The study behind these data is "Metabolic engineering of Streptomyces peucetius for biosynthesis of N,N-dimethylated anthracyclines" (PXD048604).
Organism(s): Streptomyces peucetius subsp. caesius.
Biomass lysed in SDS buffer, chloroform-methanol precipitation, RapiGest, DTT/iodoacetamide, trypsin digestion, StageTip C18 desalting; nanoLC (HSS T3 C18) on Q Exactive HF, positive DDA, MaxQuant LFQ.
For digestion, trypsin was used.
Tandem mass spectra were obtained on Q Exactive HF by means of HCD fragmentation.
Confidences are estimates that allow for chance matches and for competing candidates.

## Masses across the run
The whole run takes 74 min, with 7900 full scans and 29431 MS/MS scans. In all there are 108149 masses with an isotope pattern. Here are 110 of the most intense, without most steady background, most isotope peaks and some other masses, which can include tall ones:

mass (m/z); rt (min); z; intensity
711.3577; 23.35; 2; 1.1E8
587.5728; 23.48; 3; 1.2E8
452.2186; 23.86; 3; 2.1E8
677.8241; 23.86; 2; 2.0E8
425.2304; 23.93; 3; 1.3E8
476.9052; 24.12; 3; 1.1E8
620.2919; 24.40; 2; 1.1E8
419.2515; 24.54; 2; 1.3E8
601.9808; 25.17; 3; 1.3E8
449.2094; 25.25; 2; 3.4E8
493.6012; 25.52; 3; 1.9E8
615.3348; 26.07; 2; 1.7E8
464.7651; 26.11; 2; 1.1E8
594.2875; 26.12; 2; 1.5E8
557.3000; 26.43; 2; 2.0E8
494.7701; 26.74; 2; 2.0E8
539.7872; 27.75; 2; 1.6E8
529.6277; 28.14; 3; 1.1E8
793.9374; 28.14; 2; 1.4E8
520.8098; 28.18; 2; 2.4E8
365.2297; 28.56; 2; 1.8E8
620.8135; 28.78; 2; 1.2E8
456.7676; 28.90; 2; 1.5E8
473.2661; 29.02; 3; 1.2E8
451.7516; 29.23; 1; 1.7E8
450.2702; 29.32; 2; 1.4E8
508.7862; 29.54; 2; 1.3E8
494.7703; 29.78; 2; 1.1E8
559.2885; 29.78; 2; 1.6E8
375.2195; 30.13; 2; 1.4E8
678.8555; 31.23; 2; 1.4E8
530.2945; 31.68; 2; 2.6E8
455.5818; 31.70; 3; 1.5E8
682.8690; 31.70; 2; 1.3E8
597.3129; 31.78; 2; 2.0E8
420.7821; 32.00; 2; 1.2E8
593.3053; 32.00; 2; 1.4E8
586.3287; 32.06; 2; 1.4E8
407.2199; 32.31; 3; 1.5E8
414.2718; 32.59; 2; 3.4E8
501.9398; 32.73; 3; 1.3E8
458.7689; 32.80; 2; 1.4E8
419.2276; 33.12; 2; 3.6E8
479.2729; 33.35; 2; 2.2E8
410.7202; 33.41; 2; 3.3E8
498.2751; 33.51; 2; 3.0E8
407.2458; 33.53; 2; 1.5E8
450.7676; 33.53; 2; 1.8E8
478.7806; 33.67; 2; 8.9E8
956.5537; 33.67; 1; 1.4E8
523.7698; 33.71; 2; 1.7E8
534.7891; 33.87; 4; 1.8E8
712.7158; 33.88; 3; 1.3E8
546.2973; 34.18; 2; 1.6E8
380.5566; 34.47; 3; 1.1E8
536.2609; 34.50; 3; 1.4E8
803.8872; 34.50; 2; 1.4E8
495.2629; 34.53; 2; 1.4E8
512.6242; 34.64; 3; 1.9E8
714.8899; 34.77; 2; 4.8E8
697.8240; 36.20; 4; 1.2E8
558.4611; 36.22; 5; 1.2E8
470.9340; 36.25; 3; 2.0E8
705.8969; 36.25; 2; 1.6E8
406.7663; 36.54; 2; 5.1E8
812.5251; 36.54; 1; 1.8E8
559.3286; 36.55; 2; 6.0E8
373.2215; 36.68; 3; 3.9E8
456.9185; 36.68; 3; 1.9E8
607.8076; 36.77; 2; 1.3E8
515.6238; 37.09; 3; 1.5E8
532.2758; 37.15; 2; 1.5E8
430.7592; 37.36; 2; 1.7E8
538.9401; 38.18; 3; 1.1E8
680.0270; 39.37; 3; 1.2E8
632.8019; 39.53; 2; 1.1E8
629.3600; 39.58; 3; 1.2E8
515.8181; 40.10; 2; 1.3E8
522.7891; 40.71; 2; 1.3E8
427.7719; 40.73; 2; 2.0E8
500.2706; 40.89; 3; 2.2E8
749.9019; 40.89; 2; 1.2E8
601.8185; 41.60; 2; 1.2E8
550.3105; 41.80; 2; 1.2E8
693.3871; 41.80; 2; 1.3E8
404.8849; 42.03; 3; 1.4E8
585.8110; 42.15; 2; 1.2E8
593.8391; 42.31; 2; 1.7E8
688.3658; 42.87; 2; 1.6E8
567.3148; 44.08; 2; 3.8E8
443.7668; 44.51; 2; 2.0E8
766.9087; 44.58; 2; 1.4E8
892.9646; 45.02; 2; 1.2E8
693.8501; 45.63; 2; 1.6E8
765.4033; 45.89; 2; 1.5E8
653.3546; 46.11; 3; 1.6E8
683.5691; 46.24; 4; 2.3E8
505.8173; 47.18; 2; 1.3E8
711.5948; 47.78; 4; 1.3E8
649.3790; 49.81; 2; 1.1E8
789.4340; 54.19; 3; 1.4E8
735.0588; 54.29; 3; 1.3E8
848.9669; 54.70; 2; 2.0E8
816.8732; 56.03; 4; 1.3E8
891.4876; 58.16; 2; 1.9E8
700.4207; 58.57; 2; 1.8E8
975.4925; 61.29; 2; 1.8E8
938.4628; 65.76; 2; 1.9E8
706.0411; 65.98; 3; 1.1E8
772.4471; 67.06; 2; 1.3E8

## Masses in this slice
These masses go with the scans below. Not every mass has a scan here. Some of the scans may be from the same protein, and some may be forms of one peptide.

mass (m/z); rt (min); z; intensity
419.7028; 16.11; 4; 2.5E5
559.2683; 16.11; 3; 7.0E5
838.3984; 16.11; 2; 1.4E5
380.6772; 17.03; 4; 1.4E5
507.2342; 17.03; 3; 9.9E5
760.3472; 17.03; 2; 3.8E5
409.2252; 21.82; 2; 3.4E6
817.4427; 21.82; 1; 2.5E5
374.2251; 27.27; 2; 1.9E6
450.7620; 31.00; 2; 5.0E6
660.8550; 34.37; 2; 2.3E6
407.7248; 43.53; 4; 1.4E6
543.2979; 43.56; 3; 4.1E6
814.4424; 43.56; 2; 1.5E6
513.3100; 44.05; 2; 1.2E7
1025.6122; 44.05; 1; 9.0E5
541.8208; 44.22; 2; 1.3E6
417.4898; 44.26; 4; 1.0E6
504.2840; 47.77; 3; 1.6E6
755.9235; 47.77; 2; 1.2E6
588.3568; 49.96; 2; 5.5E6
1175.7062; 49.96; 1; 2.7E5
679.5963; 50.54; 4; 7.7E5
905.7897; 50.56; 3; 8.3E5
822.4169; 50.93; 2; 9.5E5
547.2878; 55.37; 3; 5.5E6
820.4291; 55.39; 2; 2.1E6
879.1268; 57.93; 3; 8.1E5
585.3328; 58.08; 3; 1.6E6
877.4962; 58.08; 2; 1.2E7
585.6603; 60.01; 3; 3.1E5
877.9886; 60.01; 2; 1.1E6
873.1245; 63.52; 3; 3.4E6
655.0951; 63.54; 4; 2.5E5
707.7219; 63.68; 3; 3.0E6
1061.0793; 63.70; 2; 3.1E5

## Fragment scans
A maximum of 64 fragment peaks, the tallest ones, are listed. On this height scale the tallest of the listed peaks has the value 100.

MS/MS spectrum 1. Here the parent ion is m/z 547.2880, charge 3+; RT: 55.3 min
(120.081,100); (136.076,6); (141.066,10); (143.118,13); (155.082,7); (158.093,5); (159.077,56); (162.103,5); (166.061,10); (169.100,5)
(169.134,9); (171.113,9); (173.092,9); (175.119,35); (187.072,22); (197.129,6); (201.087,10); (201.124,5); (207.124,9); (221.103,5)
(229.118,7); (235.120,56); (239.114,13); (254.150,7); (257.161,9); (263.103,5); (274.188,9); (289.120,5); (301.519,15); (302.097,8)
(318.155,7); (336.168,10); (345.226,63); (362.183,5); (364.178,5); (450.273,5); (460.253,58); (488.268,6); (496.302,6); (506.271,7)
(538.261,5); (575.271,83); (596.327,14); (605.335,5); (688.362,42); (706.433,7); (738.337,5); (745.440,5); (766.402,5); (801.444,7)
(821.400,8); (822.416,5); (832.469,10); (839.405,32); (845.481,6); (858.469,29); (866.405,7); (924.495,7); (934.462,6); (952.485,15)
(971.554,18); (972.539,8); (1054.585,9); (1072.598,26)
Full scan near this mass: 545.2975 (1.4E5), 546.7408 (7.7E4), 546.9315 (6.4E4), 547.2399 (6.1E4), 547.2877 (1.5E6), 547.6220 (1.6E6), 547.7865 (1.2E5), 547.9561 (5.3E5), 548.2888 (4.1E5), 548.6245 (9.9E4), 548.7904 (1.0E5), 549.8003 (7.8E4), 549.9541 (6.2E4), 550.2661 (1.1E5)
Rank 1: DAFPHTIGLLDDAVR, 99%
Source protein: Cobaltochelatase subunit CobN (cobN, A0ABY6I545)
Annotation: 120.081 = imm(F) | 143.118 = internal IG-CO | 158.093 = y1-NH3 | 159.077 = a2 | 171.113 = internal IG | 175.119 = y1 | 187.072 = b2 | 201.124 = internal LD-CO | 207.124 = internal PH-CO | 221.103 = internal HT-H2O | 229.118 = internal LD | 235.120 = internal PH | 239.114 = internal HT | 257.161 = y2-NH3 | 274.188 = y2 | 302.097 = internal DDA | 336.168 = y6-NH3²⁺ | 345.226 = y3 | 460.253 = y4 | 506.271 = internal PHTIG | 575.271 = y5 | 596.327 = y11-H2O²⁺ | 605.335 = y11²⁺ | 688.362 = y6 | 801.444 = y7 | 821.400 = b8-H2O | 839.405 = b8 | 858.469 = y8 | 924.495 = a9 | 952.485 = b9 | 971.554 = y9 | 1054.585 = y10-H2O | 1072.598 = y10

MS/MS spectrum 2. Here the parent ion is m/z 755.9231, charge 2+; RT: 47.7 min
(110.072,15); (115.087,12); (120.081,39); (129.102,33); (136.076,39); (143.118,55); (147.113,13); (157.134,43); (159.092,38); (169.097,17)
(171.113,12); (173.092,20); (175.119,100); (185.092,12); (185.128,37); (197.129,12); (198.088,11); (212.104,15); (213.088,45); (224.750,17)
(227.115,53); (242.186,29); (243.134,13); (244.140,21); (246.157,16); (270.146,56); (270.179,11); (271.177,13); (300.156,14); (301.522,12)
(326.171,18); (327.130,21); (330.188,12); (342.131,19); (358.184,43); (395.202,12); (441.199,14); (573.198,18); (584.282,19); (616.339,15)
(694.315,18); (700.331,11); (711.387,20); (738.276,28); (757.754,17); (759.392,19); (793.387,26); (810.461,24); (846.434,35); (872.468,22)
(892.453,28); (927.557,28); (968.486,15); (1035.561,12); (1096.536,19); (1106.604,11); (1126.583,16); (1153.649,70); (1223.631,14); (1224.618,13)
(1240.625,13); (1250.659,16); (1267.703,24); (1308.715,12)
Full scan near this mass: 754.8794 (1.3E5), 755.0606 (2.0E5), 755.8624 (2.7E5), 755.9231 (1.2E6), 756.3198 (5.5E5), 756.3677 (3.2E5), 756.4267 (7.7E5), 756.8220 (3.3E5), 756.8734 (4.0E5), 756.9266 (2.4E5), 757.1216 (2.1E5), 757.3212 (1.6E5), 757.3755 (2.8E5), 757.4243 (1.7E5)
Rank 1: SRNPEGDIVLAALR, 90%
Source protein: Cobaltochelatase subunit CobN (cobN, A0ABY6I545)
Annotation: 175.119 = y1 | 227.115 = b2-NH3 | 244.140 = b2 | 271.177 = y2-NH3 | 330.188 = a3 | 358.184 = b3 | 584.282 = b5 | 927.557 = y9 | 968.486 = b9 | 1153.649 = y11 | 1223.631 = b12 | 1250.659 = y12-NH3 | 1267.703 = y12

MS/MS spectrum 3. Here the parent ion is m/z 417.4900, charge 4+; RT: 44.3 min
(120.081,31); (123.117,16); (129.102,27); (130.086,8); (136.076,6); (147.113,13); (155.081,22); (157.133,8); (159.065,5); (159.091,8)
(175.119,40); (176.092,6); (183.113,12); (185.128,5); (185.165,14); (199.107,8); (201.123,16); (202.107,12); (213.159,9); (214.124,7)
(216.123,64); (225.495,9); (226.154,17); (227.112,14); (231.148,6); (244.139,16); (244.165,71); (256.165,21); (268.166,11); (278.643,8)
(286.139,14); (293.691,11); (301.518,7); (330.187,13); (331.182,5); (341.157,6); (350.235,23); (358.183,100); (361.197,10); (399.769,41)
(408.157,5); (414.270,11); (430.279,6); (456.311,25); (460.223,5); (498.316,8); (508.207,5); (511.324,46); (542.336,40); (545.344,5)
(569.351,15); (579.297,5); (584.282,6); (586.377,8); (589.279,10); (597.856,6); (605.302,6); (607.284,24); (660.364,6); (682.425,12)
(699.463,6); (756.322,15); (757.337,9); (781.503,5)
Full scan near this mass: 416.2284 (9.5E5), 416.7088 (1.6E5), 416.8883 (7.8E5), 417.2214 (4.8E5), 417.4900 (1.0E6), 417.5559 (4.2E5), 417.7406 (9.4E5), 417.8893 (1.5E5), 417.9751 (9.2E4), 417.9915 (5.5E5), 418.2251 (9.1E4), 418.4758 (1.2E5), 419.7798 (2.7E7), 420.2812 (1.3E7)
Relative to scan 2, this peptide measures about 156.10 Da heavier. The peaks in common include scan 2's b2, b3, b5 and y1.
Rank 1: SRNPEGDIVLAALRR, 99%
Source protein: Cobaltochelatase subunit CobN (cobN, A0ABY6I545)
Annotation: 157.133 = internal LA-CO | 175.119 = y1 | 185.128 = internal LA | 185.165 = internal IV-CO | 213.159 = internal IV | 227.112 = b2-NH3 | 244.139 = b2 | 256.165 = internal LAA | 286.139 = internal GDI | 293.691 = y5²⁺ | 330.187 = a3 | 341.157 = b3-NH3 | 350.235 = y6²⁺ | 358.183 = b3 | 399.769 = y7²⁺ | 456.311 = y8²⁺ | 498.316 = y4-NH3 | 542.336 = y10²⁺ | 569.351 = y5-NH3 | 584.282 = b5 | 586.377 = y5 | 597.856 = y11-H2O²⁺ | 699.463 = y6 | 756.322 = b7 | 781.503 = y7-NH3
Further peaks fit a co-eluting peptide: KAMEFMPGLPK/3 at m/z 416.89, with 147.113 = y1 | 244.165 = y2 | 331.182 = b3 | 414.270 = y4 | 460.223 = b4 | 511.324 = y5

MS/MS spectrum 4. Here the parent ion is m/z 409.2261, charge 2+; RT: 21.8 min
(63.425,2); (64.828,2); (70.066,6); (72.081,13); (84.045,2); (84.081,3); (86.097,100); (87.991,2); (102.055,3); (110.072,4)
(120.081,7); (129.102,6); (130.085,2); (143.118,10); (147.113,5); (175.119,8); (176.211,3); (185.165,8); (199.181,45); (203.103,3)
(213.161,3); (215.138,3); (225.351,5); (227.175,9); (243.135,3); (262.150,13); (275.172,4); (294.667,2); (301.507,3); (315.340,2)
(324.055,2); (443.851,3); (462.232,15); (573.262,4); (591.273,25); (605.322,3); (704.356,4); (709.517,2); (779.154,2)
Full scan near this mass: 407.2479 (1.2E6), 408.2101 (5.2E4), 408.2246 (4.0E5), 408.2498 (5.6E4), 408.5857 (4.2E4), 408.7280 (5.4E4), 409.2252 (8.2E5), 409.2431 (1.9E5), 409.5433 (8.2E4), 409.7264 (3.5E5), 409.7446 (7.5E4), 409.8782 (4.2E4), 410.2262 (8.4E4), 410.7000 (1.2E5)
Rank 1: LLEAESR, 99%
Source protein: Cobaltochelatase subunit CobN (cobN, A0ABY6I545)
Annotation: 84.045 = imm(E-H2O) | 86.097 = imm(L/I) | 102.055 = imm(E) | 175.119 = y1 | 199.181 = a2 | 215.138 = internal LE-CO | 227.175 = b2 | 243.135 = internal LE | 262.150 = y2 | 462.232 = y4 | 573.262 = y5-H2O | 591.273 = y5 | 704.356 = y6

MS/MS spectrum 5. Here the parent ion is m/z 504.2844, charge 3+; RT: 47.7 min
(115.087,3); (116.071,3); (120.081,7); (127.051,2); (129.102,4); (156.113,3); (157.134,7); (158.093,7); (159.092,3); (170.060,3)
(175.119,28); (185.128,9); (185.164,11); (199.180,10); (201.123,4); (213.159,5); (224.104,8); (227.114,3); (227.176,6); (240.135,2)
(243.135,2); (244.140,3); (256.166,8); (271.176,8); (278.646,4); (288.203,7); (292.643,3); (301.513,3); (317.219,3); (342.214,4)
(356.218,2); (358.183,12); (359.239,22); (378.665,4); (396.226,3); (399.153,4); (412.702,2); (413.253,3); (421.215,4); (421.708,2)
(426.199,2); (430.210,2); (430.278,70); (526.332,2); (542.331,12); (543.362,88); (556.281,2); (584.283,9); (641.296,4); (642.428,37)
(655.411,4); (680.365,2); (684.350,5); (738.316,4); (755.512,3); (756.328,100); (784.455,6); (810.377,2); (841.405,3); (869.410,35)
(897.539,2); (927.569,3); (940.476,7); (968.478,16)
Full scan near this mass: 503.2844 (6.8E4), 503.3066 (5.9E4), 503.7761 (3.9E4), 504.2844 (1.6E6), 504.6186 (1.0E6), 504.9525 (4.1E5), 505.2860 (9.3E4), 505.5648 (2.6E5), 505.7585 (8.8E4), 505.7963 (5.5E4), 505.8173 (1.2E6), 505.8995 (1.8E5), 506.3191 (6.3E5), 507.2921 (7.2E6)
Same neutral mass as scan 2, at another charge and at about the same time. Shared peaks include that scan's b2, b3, b5, b9, y1 and y9.
Rank 1: SRNPEGDIVLAALR, 99%
Source protein: Cobaltochelatase subunit CobN (cobN, A0ABY6I545)
Annotation: 157.134 = internal LA-CO | 158.093 = y1-NH3 | 175.119 = y1 | 185.128 = internal LA | 185.164 = internal IV-CO | 213.159 = internal IV | 227.114 = b2-NH3 | 244.140 = b2 | 256.166 = internal LAA | 271.176 = y2-NH3 | 288.203 = y2 | 292.643 = b5²⁺ | 342.214 = y3-NH3 | 358.183 = b3 | 359.239 = y3 | 378.665 = b7²⁺ | 399.153 = internal PEGD | 413.253 = y4-NH3 | 426.199 = b8-H2O²⁺ | 430.278 = y4 | 526.332 = y5-NH3 | 543.362 = y5 | 556.281 = a5 | 584.283 = b5 | 641.296 = b6 | 642.428 = y6 | 738.316 = b7-H2O | 755.512 = y7 | 756.328 = b7 | 869.410 = b8 | 927.569 = y9 | 968.478 = b9

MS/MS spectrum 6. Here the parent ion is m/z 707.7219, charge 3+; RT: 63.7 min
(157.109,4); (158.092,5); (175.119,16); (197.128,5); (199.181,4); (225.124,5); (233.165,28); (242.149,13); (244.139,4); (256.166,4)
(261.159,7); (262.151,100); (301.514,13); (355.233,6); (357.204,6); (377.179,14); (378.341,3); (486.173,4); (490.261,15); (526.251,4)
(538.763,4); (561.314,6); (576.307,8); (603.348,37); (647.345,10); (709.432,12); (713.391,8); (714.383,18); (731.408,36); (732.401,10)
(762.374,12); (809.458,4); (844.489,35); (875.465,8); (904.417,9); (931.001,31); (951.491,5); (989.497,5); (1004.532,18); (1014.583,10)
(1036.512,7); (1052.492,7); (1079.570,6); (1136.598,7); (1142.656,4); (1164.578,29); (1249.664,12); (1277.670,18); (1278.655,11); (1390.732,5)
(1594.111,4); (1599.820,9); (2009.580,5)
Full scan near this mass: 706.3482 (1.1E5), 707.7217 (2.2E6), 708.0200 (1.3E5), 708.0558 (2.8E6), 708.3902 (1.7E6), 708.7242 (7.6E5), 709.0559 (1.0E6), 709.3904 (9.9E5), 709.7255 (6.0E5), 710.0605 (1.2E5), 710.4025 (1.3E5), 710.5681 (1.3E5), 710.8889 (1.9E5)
Rank 1: IFGSRPGTYGAGLLQLIDSR, 99%
Source protein: Cobaltochelatase subunit CobN (cobN, A0ABY6I545)
Annotation: 157.109 = y1-H2O | 158.092 = y1-NH3 | 175.119 = y1 | 233.165 = a2 | 242.149 = internal LQ | 244.139 = y2-H2O | 261.159 = b2 | 262.151 = y2 | 355.233 = internal LLQ | 357.204 = y6-H2O²⁺ | 377.179 = y3 | 490.261 = y4 | 561.314 = b5 | 603.348 = y5 | 713.391 = y6-H2O | 714.383 = y6-NH3 | 731.408 = y6 | 732.401 = y14²⁺ | 844.489 = y7 | 931.001 = y18²⁺ | 1004.532 = y19²⁺ | 1014.583 = y9 | 1036.512 = b10 | 1142.656 = y11 | 1164.578 = b12 | 1249.664 = a13 | 1277.670 = b13 | 1390.732 = b14

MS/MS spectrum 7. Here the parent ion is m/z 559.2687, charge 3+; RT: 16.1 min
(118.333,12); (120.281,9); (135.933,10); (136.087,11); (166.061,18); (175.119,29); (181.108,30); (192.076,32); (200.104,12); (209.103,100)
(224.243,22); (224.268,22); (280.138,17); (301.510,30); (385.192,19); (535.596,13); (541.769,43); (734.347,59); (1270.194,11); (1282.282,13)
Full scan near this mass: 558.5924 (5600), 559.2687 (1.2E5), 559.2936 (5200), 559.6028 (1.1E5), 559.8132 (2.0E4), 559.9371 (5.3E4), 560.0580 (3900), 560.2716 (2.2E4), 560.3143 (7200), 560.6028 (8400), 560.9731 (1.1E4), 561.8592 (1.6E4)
Rank 1: AHAQADLAEHGDERR, 90%
Source protein: Cobaltochelatase subunit CobN (cobN, A0ABY6I545)
Annotation: 175.119 = y1 | 181.108 = a2 | 200.104 = internal AQ | 209.103 = b2 | 280.138 = b3 | 385.192 = y6²⁺ | 541.769 = y9²⁺ | 734.347 = y13²⁺

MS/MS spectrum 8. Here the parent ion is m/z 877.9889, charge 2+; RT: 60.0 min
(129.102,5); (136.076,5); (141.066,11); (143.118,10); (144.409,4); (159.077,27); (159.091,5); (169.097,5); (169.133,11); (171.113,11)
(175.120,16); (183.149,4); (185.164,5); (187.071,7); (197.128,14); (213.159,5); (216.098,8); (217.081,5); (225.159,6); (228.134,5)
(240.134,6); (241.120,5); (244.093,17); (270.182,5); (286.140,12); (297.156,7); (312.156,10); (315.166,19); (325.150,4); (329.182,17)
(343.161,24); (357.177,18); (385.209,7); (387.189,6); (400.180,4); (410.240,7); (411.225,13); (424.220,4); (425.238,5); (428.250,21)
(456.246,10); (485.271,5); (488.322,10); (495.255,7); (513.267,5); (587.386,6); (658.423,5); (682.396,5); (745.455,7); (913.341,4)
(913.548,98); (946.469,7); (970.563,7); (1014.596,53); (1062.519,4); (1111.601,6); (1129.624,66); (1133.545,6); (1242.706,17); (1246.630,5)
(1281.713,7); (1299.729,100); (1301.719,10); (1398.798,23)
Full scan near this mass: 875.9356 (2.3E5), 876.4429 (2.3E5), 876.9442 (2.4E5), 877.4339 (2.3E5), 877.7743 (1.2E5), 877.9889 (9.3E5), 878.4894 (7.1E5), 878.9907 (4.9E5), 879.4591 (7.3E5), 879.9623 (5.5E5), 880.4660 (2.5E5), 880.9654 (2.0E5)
Rank 1: IGN(+0.98)AVGLDTPASAVSLLR, 98%
Source protein: Cobaltochelatase subunit CobN (cobN, A0ABY6I545)
Annotation: 141.066 = internal AS-H2O | 143.118 = a2 | 159.077 = internal AS | 169.097 = internal PA | 171.113 = b2 | 175.120 = y1 | 187.071 = internal N(+0.98)A | 217.081 = internal DT | 228.134 = internal AVG | 244.093 = internal GN(+0.98)A | 270.182 = internal VGL | 286.140 = b3 | 329.182 = a4 | 343.161 = internal GN(+0.98)AV | 357.177 = b4 | 385.209 = internal VGLD | 387.189 = internal GLDT | 428.250 = a5 | 456.246 = b5 | 485.271 = a6 | 488.322 = y4 | 495.255 = b6-H2O | 513.267 = b6 | 587.386 = y5 | 658.423 = y6 | 745.455 = y7 | 913.548 = y9 | 1014.596 = y10 | 1129.624 = y11 | 1242.706 = y12 | 1281.713 = y13-H2O | 1299.729 = y13 | 1398.798 = y14

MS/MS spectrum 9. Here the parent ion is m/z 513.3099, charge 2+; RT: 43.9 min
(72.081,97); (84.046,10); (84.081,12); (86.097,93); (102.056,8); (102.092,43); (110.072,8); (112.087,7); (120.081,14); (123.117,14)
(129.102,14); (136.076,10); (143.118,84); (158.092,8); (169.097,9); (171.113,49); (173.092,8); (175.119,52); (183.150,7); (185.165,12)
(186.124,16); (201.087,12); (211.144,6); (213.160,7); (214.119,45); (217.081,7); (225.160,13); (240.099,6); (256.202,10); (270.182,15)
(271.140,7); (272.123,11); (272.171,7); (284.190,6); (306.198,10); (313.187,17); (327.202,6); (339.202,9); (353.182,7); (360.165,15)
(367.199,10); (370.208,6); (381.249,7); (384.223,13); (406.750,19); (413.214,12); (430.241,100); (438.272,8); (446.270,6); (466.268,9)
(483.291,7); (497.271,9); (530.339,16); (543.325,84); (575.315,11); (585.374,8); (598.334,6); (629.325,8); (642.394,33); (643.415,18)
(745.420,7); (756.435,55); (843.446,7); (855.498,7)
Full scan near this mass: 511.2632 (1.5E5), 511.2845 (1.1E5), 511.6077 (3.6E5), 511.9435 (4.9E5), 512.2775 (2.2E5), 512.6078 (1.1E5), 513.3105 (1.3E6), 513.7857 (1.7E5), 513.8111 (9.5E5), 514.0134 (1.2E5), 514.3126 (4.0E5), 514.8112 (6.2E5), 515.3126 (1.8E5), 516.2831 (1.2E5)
Rank 1: GLVNVLPTGR, 99%
Source protein: Cobaltochelatase subunit CobN (cobN, A0ABY6I545)
Annotation: 72.081 = imm(V) | 86.097 = imm(L/I) | 112.087 = imm(R-NH3) | 143.118 = a2 | 158.092 = y1-NH3 | 171.113 = b2 | 175.119 = y1 | 183.150 = internal LP-CO | 185.165 = internal LV-CO | 186.124 = internal VN-CO | 211.144 = internal LP | 213.160 = internal LV | 214.119 = internal VN | 270.182 = b3 | 313.187 = y6-NH3²⁺ | 327.202 = internal LVN | 367.199 = b4-NH3 | 370.208 = y7-NH3²⁺ | 384.223 = b4 | 413.214 = y4-NH3 | 430.241 = y4 | 466.268 = b5-NH3 | 483.291 = b5 | 543.325 = y5 | 642.394 = y6 | 756.435 = y7 | 855.498 = y8

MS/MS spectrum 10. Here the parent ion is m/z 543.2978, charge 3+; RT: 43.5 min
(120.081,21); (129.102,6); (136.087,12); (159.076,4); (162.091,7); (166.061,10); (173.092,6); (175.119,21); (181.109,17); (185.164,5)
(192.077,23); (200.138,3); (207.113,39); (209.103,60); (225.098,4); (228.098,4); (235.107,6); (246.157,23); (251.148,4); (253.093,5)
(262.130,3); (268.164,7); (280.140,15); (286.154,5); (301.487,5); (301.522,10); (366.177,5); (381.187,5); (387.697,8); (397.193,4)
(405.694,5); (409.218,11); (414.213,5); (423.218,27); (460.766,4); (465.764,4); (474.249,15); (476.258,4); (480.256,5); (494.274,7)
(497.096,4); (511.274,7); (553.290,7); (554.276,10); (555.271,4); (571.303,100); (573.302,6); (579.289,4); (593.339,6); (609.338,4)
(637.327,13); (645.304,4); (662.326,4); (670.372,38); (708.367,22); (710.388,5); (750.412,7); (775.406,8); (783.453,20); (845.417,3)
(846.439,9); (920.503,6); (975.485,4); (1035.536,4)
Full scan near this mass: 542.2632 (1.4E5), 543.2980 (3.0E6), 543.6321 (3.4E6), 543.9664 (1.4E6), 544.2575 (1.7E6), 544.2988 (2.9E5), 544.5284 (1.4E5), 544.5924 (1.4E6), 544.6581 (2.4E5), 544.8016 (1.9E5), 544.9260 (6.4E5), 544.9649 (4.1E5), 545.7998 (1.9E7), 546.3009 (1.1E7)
Rank 1: AHATLVDHLVPPMAR, 99%
Source protein: Cobaltochelatase subunit CobN (cobN, A0ABY6I545)
Annotation: 173.092 = internal AT | 175.119 = y1 | 181.109 = a2 | 209.103 = b2 | 225.098 = internal DH-CO | 246.157 = y2 | 251.148 = internal HL | 253.093 = internal DH | 262.130 = b3-H2O | 280.140 = b3 | 286.154 = y5²⁺ | 366.177 = internal DHL | 381.187 = b4 | 397.193 = internal PPMA | 414.213 = b8-H2O²⁺ | 423.218 = b8²⁺ | 460.766 = y8²⁺ | 474.249 = y4 | 476.258 = b5-H2O | 494.274 = b5 | 554.276 = y5-NH3 | 571.303 = y5 | 593.339 = b6 | 670.372 = y6 | 708.367 = b7 | 710.388 = y13²⁺ | 783.453 = y7 | 845.417 = b8 | 920.503 = y8 | 1035.536 = y9

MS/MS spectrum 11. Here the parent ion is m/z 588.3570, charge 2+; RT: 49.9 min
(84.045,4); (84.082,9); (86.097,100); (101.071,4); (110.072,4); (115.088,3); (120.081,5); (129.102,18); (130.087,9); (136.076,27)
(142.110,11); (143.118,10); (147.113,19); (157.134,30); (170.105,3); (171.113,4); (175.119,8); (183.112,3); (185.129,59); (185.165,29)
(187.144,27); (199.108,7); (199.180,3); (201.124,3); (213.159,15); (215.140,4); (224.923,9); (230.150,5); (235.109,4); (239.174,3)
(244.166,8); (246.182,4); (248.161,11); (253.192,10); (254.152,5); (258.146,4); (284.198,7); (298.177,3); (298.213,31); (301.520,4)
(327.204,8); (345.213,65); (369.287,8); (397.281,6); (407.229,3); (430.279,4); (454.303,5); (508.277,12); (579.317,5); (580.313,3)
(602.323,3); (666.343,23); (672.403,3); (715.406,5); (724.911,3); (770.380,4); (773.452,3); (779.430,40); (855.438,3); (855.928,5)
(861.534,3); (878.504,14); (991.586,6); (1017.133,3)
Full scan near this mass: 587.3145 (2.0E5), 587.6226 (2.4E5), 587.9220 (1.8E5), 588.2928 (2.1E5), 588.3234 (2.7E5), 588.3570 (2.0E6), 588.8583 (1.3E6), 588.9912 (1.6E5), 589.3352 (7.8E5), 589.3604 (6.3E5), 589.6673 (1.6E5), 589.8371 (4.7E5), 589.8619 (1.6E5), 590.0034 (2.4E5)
Rank 1: LALVLSAYPTK, 99%
Source protein: Cobaltochelatase subunit CobN (cobN, A0ABY6I545)
Annotation: 84.082 = imm(K-NH3) | 86.097 = imm(L/I) | 129.102 = y1-H2O | 130.087 = y1-NH3 | 136.076 = imm(Y) | 147.113 = y1 | 157.134 = a2 | 171.113 = internal PT-CO | 183.112 = internal LS-H2O | 185.129 = b2 | 185.165 = internal LV-CO | 199.108 = internal PT | 201.124 = internal LS | 213.159 = internal LV | 230.150 = y2-H2O | 235.109 = internal AY | 248.161 = y2 | 284.198 = internal ALV | 298.213 = b3 | 327.204 = y3-H2O | 345.213 = y3 | 369.287 = a4 | 397.281 = b4 | 508.277 = y4 | 579.317 = y5 | 666.343 = y6 | 779.430 = y7 | 878.504 = y8 | 991.586 = y9

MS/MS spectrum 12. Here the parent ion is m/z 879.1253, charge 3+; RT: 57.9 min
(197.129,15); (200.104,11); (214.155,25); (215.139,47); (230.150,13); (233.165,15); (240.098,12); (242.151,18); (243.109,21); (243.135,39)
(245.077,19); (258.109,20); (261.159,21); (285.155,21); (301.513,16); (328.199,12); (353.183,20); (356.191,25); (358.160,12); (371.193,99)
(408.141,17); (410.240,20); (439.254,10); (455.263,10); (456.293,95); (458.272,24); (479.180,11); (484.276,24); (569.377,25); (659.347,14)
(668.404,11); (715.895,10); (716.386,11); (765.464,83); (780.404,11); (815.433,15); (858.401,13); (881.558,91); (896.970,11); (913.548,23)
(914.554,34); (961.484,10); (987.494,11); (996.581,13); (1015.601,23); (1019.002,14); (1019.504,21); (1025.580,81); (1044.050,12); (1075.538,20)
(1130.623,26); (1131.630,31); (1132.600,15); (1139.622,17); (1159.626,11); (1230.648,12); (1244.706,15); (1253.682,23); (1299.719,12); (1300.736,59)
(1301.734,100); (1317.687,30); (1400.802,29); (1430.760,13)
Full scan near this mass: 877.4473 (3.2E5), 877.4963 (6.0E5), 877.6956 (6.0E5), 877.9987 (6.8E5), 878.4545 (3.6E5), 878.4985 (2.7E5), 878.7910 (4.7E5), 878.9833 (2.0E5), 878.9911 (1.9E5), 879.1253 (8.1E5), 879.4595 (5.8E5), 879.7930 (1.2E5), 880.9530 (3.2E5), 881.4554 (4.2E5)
Rank 1: LEQLLDEYAQISSM(+15.99)DPSKLPAIR isolated at M+2, 99%
Source protein: Cobaltochelatase subunit CobN (cobN, A0ABY6I545)
Annotation: 215.139 = a2 | 243.135 = b2 | 353.183 = b3-H2O | 358.160 = internal LDE | 371.193 = b3 | 408.141 = internal DEY | 456.293 = y4 | 479.180 = internal DEYA | 484.276 = b4 | 569.377 = y5 | 659.347 = y12²⁺ | 715.895 = y13²⁺ | 815.433 = y15²⁺ | 881.558 = y8 | 896.970 = y16²⁺ | 961.484 = y17²⁺ | 996.581 = y9 | 1019.002 = y18²⁺ | 1019.504 = y18²⁺ M+1 | 1075.538 = b9 | 1230.648 = y11 | 1253.682 = y12-CH4SO | 1317.687 = y12 | 1430.760 = y13

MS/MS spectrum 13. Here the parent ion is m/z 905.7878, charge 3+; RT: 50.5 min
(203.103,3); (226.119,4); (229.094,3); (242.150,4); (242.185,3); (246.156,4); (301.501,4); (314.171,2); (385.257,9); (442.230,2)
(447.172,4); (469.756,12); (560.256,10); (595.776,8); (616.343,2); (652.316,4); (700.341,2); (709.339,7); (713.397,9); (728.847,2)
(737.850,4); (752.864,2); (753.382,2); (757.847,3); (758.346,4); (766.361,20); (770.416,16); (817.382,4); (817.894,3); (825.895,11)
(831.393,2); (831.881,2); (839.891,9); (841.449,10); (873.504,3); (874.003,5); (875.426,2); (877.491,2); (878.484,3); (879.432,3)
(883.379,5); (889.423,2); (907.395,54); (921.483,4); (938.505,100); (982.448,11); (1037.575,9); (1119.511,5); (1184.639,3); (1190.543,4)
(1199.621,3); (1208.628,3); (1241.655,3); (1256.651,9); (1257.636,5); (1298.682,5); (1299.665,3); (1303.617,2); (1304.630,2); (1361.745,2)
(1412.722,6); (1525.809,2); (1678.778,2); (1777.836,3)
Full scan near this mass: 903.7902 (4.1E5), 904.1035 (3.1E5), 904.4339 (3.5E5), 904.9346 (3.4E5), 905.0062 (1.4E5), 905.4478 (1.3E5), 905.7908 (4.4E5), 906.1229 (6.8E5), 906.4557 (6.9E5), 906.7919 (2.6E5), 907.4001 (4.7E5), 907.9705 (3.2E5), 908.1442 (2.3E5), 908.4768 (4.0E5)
Rank 1: TTDEIDHAVHALNGGFVPAGPSGSPLR, 99%
Source protein: Cobaltochelatase subunit CobN (cobN, A0ABY6I545)
Annotation: 203.103 = b2 | 226.119 = internal PAG | 229.094 = internal NGG | 385.257 = y3 | 447.172 = b4 | 469.756 = y10²⁺ | 560.256 = b5 | 595.776 = b11²⁺ | 616.343 = y6 | 652.316 = b12²⁺ | 700.341 = b13-H2O²⁺ | 709.339 = b13²⁺ | 713.397 = y7 | 728.847 = b14-H2O²⁺ | 737.850 = b14²⁺ | 753.382 = y8-NH3 | 757.847 = b15-NH3²⁺ | 758.346 = b15-NH3²⁺ M+1 | 766.361 = b15²⁺ | 770.416 = y8 | 839.891 = b16²⁺ | 841.449 = y9 | 883.379 = b8 | 889.423 = b17²⁺ | 921.483 = y10-NH3 | 938.505 = y10 | 982.448 = b9 | 1037.575 = y11 | 1119.511 = b10 | 1184.639 = y12 | 1190.543 = b11 | 1199.621 = y24²⁺ | 1241.655 = y13 | 1298.682 = y14 | 1303.617 = b12 | 1304.630 = b12 M+1 | 1412.722 = y15 | 1525.809 = y16 | 1678.778 = b16 | 1777.836 = b17

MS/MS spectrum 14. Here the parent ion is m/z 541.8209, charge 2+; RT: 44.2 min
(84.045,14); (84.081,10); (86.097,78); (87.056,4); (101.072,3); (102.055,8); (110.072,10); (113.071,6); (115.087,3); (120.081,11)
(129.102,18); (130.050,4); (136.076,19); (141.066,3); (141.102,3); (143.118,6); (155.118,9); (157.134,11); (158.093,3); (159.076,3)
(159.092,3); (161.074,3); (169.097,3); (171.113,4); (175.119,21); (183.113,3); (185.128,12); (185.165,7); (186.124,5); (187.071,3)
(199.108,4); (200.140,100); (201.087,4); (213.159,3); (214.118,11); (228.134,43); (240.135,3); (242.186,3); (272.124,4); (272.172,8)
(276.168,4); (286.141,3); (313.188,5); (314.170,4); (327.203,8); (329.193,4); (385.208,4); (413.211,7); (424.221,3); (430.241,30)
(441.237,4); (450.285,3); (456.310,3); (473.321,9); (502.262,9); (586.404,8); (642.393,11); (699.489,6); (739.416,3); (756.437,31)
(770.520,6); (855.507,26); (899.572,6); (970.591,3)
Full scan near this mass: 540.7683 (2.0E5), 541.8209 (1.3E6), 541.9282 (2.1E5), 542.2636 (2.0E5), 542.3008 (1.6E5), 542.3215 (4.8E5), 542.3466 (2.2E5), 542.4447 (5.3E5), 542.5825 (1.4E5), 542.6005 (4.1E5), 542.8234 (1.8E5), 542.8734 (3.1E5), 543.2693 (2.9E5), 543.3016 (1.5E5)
Compared with scan 9, this peptide measures about 57.02 Da heavier. Shared peaks include scan 9's y1, y4, y6, y7 and y8. Shifted by that mass: that scan's b2 to 228.134, b3 to 327.203.
Rank 1: (+57.02)-GLVNVLPTGR, 65%
Source protein: Cobaltochelatase subunit CobN (cobN, A0ABY6I545), if the peptide is right
Annotation: 86.097 = imm(L/I) | 87.056 = a1 | 141.066 = internal TG-H2O | 158.093 = y1-NH3 | 159.076 = internal TG | 171.113 = internal PT-CO | 175.119 = y1 | 185.165 = internal LV-CO | 186.124 = internal VN-CO | 199.108 = internal PT | 200.140 = a2 | 213.159 = internal LV | 214.118 = internal VN | 228.134 = b2 | 313.188 = y6-NH3²⁺ | 327.203 = b3 | 413.211 = y4-NH3 | 424.221 = b4-NH3 | 430.241 = y4 | 642.393 = y6 | 739.416 = y7-NH3 | 756.437 = y7 | 855.507 = y8

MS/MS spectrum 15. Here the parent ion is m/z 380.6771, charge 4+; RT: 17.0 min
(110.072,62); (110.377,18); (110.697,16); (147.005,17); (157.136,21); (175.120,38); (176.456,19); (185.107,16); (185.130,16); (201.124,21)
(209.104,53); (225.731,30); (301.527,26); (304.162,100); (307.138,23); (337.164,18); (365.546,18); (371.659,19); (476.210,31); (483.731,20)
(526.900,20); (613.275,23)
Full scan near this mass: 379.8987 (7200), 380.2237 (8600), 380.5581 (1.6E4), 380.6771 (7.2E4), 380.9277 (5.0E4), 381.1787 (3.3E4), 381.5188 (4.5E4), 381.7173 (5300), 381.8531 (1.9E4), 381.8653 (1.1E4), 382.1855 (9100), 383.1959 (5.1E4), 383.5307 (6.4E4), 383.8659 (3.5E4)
Relative to scan 7, this peptide measures about 156.10 Da lighter. Recurring here: scan 7's b2 and y1. Moved by the same mass, divided by the ion's charge: scan 7's y6²⁺ to 307.138 (y5²⁺ here).
Rank 1: AHAQADLAEHGDER, 90%
Source protein: Cobaltochelatase subunit CobN (cobN, A0ABY6I545)
Annotation: 110.072 = imm(H) | 157.136 = internal LA-CO | 175.120 = y1 | 185.130 = internal LA | 209.104 = b2 | 304.162 = y2 | 307.138 = y5²⁺ | 337.164 = internal HAQ | 371.659 = y6²⁺ | 476.210 = y4 | 613.275 = y5

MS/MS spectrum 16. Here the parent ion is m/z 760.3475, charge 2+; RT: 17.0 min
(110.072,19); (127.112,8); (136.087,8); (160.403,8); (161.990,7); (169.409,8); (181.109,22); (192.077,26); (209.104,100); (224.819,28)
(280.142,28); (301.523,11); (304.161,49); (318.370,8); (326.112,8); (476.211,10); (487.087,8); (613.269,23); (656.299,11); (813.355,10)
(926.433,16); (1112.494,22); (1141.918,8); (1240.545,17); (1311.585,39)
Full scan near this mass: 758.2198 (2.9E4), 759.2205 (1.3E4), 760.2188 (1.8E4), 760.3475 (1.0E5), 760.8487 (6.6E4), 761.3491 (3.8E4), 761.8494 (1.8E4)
Same neutral mass as scan 15, in a different charge state and at about the same time. Recurring here: scan 15's b2, y2, y4 and y5.
Rank 1: AHAQADLAEHGDER, 99%
Source protein: Cobaltochelatase subunit CobN (cobN, A0ABY6I545)
Annotation: 110.072 = imm(H) | 181.109 = a2 | 209.104 = b2 | 280.142 = b3 | 304.161 = y2 | 476.211 = y4 | 613.269 = y5 | 656.299 = y12²⁺ | 813.355 = y7 | 926.433 = y8 | 1112.494 = y10 | 1240.545 = y11 | 1311.585 = y12

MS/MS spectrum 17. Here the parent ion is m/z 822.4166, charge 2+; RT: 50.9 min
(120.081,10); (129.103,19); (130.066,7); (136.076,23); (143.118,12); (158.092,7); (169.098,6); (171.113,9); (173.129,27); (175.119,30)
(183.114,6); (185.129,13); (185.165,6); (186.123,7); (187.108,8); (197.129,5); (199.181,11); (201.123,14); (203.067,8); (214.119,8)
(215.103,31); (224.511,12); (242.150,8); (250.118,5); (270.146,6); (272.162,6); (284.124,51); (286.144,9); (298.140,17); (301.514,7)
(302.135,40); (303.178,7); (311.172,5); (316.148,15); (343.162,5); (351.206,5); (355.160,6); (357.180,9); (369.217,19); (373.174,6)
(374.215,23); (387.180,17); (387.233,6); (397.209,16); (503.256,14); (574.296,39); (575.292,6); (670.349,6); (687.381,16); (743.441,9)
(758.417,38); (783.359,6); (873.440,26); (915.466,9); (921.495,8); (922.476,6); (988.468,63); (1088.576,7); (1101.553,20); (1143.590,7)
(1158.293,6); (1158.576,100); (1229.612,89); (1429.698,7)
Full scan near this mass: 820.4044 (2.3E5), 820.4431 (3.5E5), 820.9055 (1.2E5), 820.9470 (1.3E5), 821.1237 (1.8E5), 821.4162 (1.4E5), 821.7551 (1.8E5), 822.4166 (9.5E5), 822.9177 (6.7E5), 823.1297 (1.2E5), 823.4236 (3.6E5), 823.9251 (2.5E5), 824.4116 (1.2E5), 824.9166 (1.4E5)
Rank 1: VDSIAGLDDAIAEAQR, 99%
Annotation: 143.118 = internal GL-CO | 158.092 = y1-NH3 | 171.113 = internal GL | 173.129 = internal SI-CO | 175.119 = y1 | 183.114 = internal SI-H2O | 185.129 = internal IA | 187.108 = a2 | 201.123 = internal SI | 203.067 = internal DS | 215.103 = b2 | 242.150 = internal IAG | 272.162 = internal SIA | 284.124 = b3-H2O | 298.140 = internal DSI-H2O | 302.135 = b3 | 303.178 = y2 | 316.148 = internal DSI | 357.180 = internal AGLD | 374.215 = y3 | 397.209 = b4-H2O | 503.256 = y4 | 574.296 = y5 | 670.349 = y6-NH3 | 687.381 = y6 | 758.417 = y7 | 873.440 = y8 | 988.468 = y9 | 1101.553 = y10 | 1158.576 = y11 | 1229.612 = y12

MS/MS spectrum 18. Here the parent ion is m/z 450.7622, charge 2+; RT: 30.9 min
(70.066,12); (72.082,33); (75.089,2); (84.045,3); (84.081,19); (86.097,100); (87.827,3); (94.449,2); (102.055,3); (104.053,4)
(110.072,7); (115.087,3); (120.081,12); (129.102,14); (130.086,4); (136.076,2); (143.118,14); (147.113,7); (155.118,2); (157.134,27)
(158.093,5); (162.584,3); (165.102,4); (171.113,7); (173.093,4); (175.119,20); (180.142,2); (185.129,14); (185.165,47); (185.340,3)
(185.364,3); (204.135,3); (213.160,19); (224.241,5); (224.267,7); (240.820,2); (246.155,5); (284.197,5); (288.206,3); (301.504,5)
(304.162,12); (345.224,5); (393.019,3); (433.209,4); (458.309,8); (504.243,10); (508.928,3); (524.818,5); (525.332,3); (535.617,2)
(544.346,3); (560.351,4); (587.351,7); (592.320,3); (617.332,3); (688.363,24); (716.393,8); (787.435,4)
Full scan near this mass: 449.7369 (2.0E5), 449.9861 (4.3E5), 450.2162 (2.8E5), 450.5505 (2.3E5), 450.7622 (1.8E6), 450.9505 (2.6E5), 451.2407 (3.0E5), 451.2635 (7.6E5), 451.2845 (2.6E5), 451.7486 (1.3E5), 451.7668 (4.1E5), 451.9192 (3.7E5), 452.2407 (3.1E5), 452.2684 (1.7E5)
Rank 1: LVALAEER, 98%
Annotation: 72.082 = imm(V) | 84.045 = imm(E-H2O) | 86.097 = imm(L/I) | 102.055 = imm(E) | 143.118 = internal VA-CO | 157.134 = internal AL-CO | 158.093 = y1-NH3 | 171.113 = internal VA | 175.119 = y1 | 185.129 = internal AL | 185.165 = a2 | 213.160 = b2 | 284.197 = b3 | 304.162 = y2 | 433.209 = y3 | 504.243 = y4 | 617.332 = y5 | 688.363 = y6 | 787.435 = y7

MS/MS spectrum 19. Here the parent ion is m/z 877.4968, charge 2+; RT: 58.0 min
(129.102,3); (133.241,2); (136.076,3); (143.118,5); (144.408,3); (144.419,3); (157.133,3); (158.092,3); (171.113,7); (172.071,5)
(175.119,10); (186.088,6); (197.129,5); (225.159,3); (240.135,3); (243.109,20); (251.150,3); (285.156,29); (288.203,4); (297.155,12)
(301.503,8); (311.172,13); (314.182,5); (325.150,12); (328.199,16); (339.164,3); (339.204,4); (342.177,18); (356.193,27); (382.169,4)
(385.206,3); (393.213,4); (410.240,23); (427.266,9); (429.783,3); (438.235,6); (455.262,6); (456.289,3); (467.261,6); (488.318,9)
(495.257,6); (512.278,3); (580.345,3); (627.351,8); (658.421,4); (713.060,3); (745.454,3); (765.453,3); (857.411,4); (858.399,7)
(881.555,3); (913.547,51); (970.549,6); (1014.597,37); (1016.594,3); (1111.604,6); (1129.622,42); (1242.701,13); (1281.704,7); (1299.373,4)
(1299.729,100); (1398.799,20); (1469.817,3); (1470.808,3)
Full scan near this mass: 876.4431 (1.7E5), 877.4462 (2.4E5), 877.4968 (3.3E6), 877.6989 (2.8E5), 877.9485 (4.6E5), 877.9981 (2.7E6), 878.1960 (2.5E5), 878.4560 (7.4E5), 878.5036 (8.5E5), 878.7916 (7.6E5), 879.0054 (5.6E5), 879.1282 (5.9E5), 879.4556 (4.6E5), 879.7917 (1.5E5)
Relative to scan 8, this peptide measures about 0.98 Da lighter. Recurring here: that scan's y6, y7, y9, y10, y11, y12, y13 and y14. Shifted by that mass: scan 8's b3 to 285.156, b4 to 356.193, b5 to 455.262, b6 to 512.278.
Rank 1: IGNAVGLDTPASAVSLLR, 99%
Source protein: Cobaltochelatase subunit CobN (cobN, A0ABY6I545)
Annotation: 143.118 = a2 | 158.092 = y1-NH3 | 171.113 = b2 | 172.071 = internal GN | 175.119 = y1 | 186.088 = internal NA | 243.109 = internal GNA | 285.156 = b3 | 288.203 = y2 | 328.199 = a4 | 339.164 = b4-NH3 | 342.177 = internal GNAV | 356.193 = b4 | 385.206 = internal VGLD | 427.266 = a5 | 438.235 = b5-NH3 | 455.262 = b5 | 488.318 = y4 | 495.257 = b6-NH3 | 512.278 = b6 | 658.421 = y6 | 745.454 = y7 | 913.547 = y9 | 1014.597 = y10 | 1111.604 = y11-H2O | 1129.622 = y11 | 1242.701 = y12 | 1299.729 = y13 | 1398.799 = y14

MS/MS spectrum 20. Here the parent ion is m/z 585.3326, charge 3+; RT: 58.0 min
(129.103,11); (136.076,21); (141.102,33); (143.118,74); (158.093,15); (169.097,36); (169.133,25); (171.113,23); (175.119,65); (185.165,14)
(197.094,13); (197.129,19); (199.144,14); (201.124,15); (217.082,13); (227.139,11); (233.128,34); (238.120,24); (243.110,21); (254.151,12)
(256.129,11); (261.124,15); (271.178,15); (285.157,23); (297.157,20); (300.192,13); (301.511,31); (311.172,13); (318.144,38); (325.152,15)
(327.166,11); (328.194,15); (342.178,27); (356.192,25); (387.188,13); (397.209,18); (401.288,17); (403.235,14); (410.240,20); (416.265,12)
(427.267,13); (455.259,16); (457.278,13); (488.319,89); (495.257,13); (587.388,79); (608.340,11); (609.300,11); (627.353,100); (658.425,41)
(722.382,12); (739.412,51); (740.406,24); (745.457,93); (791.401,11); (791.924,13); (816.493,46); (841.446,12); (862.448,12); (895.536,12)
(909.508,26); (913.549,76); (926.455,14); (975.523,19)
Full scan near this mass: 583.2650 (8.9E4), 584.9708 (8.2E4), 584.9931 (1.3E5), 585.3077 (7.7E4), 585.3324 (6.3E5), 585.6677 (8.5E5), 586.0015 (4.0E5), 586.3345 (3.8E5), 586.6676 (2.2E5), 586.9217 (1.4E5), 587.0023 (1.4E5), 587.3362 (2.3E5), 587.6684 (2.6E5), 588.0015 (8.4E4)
The same neutral mass as scan 19, in a different charge state and at about the same time. Shared peaks include that scan's b3, b4, b5, y1, y4, y6, y7 and y9.
Rank 1: IGNAVGLDTPASAVSLLR, 99%
Source protein: Cobaltochelatase subunit CobN (cobN, A0ABY6I545)
Annotation: 141.102 = internal PA-CO | 143.118 = a2 | 158.093 = y1-NH3 | 169.097 = internal PA | 171.113 = b2 | 175.119 = y1 | 201.124 = internal SL | 217.082 = internal DT | 238.120 = internal PAS-H2O | 243.110 = internal GNA | 256.129 = internal PAS | 271.178 = y2-NH3 | 285.157 = b3 | 300.192 = internal VSL | 327.166 = internal PASA | 342.178 = internal GNAV | 356.192 = b4 | 387.188 = internal GLDT | 401.288 = y3 | 427.267 = a5 | 455.259 = b5 | 457.278 = y9²⁺ | 488.319 = y4 | 495.257 = b6-NH3 | 587.388 = y5 | 608.340 = b7-NH3 | 658.425 = y6 | 722.382 = b8-H2O | 745.457 = y7 | 816.493 = y8 | 841.446 = b9 | 895.536 = y9-H2O | 913.549 = y9

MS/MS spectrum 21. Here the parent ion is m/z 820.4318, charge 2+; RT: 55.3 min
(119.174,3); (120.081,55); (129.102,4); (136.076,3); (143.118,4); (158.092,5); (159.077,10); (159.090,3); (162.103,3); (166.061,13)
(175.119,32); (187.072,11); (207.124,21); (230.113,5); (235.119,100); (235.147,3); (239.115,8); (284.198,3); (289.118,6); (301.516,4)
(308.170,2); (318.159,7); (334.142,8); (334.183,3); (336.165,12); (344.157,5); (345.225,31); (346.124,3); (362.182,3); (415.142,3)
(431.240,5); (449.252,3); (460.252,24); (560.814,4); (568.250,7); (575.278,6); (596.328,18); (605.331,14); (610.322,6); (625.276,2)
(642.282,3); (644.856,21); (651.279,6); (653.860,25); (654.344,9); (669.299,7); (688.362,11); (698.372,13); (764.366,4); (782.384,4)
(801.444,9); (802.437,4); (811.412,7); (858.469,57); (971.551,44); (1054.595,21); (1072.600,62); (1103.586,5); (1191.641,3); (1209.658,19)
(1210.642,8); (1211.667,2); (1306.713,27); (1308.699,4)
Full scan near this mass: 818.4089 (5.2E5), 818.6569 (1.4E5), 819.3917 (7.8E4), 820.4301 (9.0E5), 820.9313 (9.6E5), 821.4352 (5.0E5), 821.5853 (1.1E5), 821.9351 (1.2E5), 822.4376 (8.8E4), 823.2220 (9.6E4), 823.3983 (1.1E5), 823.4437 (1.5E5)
The same neutral mass as scan 1, at another charge and at about the same time. The peaks in common include that scan's y4, y5, y6, y7, y8, y9, y10 and y11²⁺.
Rank 1: DAFPHTIGLLDDAVR, 90%
Source protein: Cobaltochelatase subunit CobN (cobN, A0ABY6I545)
Annotation: 120.081 = imm(F) | 158.092 = y1-NH3 | 159.077 = a2 | 175.119 = y1 | 187.072 = b2 | 207.124 = internal PH-CO | 235.119 = internal PH | 239.115 = internal HT | 284.198 = internal IGL | 318.159 = internal PHT-H2O | 334.142 = b3 | 336.165 = internal PHT | 345.225 = y3 | 449.252 = internal PHTI | 460.252 = y4 | 568.250 = b5 | 575.278 = y5 | 596.328 = y11-H2O²⁺ | 605.331 = y11²⁺ | 644.856 = y12-H2O²⁺ | 653.860 = y12²⁺ | 669.299 = b6 | 688.362 = y6 | 764.366 = b7-H2O | 782.384 = b7 | 801.444 = y7 | 858.469 = y8 | 971.551 = y9 | 1054.595 = y10-H2O | 1072.600 = y10 | 1191.641 = y11-H2O | 1209.658 = y11 | 1306.713 = y12

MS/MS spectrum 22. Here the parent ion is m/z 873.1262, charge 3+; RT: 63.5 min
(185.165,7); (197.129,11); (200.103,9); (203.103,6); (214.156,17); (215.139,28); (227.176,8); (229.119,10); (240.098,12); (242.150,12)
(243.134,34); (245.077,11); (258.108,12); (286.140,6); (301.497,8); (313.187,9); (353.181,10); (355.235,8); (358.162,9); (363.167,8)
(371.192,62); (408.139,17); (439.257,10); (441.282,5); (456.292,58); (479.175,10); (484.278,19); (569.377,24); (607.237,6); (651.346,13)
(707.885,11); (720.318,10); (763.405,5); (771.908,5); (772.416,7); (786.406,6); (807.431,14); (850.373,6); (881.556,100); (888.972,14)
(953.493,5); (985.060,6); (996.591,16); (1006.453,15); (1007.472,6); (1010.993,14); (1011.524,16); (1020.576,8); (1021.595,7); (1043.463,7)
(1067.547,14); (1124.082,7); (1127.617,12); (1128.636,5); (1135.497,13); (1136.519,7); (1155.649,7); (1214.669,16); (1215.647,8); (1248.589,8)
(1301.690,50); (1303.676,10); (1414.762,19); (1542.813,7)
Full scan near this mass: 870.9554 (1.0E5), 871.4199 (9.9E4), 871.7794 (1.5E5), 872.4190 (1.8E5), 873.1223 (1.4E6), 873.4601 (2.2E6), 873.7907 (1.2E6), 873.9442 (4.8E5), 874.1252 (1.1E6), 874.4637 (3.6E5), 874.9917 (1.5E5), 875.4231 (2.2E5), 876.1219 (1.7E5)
Rank 1: LEQLLDEYAQISSMDPSKLPAIR, 99%
Source protein: Cobaltochelatase subunit CobN (cobN, A0ABY6I545)
Annotation: 200.103 = internal AQ | 214.156 = internal QL-CO | 215.139 = a2 | 227.176 = internal LL | 229.119 = internal LD | 240.098 = internal EQ-H2O | 242.150 = internal QL | 243.134 = b2 | 245.077 = internal DE | 258.108 = internal EQ | 313.187 = internal AQI | 353.181 = b3-H2O | 355.235 = internal QLL | 358.162 = internal LDE | 363.167 = internal YAQ | 371.192 = b3 | 408.139 = internal DEY | 441.282 = y8²⁺ | 456.292 = y4 | 479.175 = internal DEYA | 484.278 = b4 | 569.377 = y5 | 651.346 = y12²⁺ | 707.885 = y13²⁺ | 763.405 = y14-NH3²⁺ | 771.908 = y14²⁺ | 772.416 = y14²⁺ M+1 | 807.431 = y15²⁺ | 881.556 = y8 | 888.972 = y16²⁺ | 953.493 = y17²⁺ | 996.591 = y9 | 1010.993 = y18²⁺ | 1067.547 = y19²⁺ | 1124.082 = y20²⁺ | 1127.617 = y10 | 1214.669 = y11 | 1301.690 = y12 | 1414.762 = y13 | 1542.813 = y14

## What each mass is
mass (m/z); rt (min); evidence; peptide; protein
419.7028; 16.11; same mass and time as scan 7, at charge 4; AHAQADLAEHGDERR; cobN
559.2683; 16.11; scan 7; AHAQADLAEHGDERR; cobN
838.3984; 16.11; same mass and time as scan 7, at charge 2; AHAQADLAEHGDERR; cobN
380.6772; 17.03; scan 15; AHAQADLAEHGDER; cobN
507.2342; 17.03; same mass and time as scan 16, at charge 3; AHAQADLAEHGDER; cobN
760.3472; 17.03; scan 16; AHAQADLAEHGDER; cobN
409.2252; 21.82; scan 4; LLEAESR; cobN
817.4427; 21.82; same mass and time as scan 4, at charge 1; LLEAESR; cobN
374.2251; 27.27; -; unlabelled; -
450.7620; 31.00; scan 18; LVALAEER; -
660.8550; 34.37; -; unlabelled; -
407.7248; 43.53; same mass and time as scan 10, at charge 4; AHATLVDHLVPPMAR; cobN
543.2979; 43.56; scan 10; AHATLVDHLVPPMAR; cobN
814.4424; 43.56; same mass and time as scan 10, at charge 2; AHATLVDHLVPPMAR; cobN
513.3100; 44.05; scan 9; GLVNVLPTGR; cobN
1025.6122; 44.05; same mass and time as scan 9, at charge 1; GLVNVLPTGR; cobN
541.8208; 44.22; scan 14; (+57.02)-GLVNVLPTGR (uncertain); cobN, if the peptide is right
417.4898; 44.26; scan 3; SRNPEGDIVLAALRR; cobN
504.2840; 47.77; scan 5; SRNPEGDIVLAALR; cobN
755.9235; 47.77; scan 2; SRNPEGDIVLAALR; cobN
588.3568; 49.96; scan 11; LALVLSAYPTK; cobN
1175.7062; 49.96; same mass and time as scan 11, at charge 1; LALVLSAYPTK; cobN
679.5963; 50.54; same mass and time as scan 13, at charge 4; TTDEIDHAVHALNGGFVPAGPSGSPLR; cobN
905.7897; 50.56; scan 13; TTDEIDHAVHALNGGFVPAGPSGSPLR; cobN
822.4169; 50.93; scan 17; VDSIAGLDDAIAEAQR; -
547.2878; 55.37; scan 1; DAFPHTIGLLDDAVR; cobN
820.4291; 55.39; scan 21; DAFPHTIGLLDDAVR; cobN
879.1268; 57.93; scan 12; LEQLLDEYAQISSM(+15.99)DPSKLPAIR isolated at M+2; cobN
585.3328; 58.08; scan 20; IGNAVGLDTPASAVSLLR; cobN
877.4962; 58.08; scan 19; IGNAVGLDTPASAVSLLR; cobN
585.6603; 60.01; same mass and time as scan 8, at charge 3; IGN(+0.98)AVGLDTPASAVSLLR; cobN
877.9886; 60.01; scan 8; IGN(+0.98)AVGLDTPASAVSLLR; cobN
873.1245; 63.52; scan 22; LEQLLDEYAQISSMDPSKLPAIR; cobN
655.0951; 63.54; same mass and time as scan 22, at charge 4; LEQLLDEYAQISSMDPSKLPAIR; cobN
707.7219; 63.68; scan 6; IFGSRPGTYGAGLLQLIDSR; cobN
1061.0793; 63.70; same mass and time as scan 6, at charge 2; IFGSRPGTYGAGLLQLIDSR; cobN

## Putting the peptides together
- Scans 1, 2, 3, 4, 5, 6, 7, 8, 9, 10, 11, 12, 13, 15, 16, 19, 20, 21 and 22: 13 peptides of Cobaltochelatase subunit CobN (cobN, A0ABY6I545). These scans cover residues 347-357, 361-378, 466-480, 586-600, 610-632, 783-819, 925-939, 955-969, 974-993 and 1176-1182 of its 1212 residues. Scan 14 may belong here too.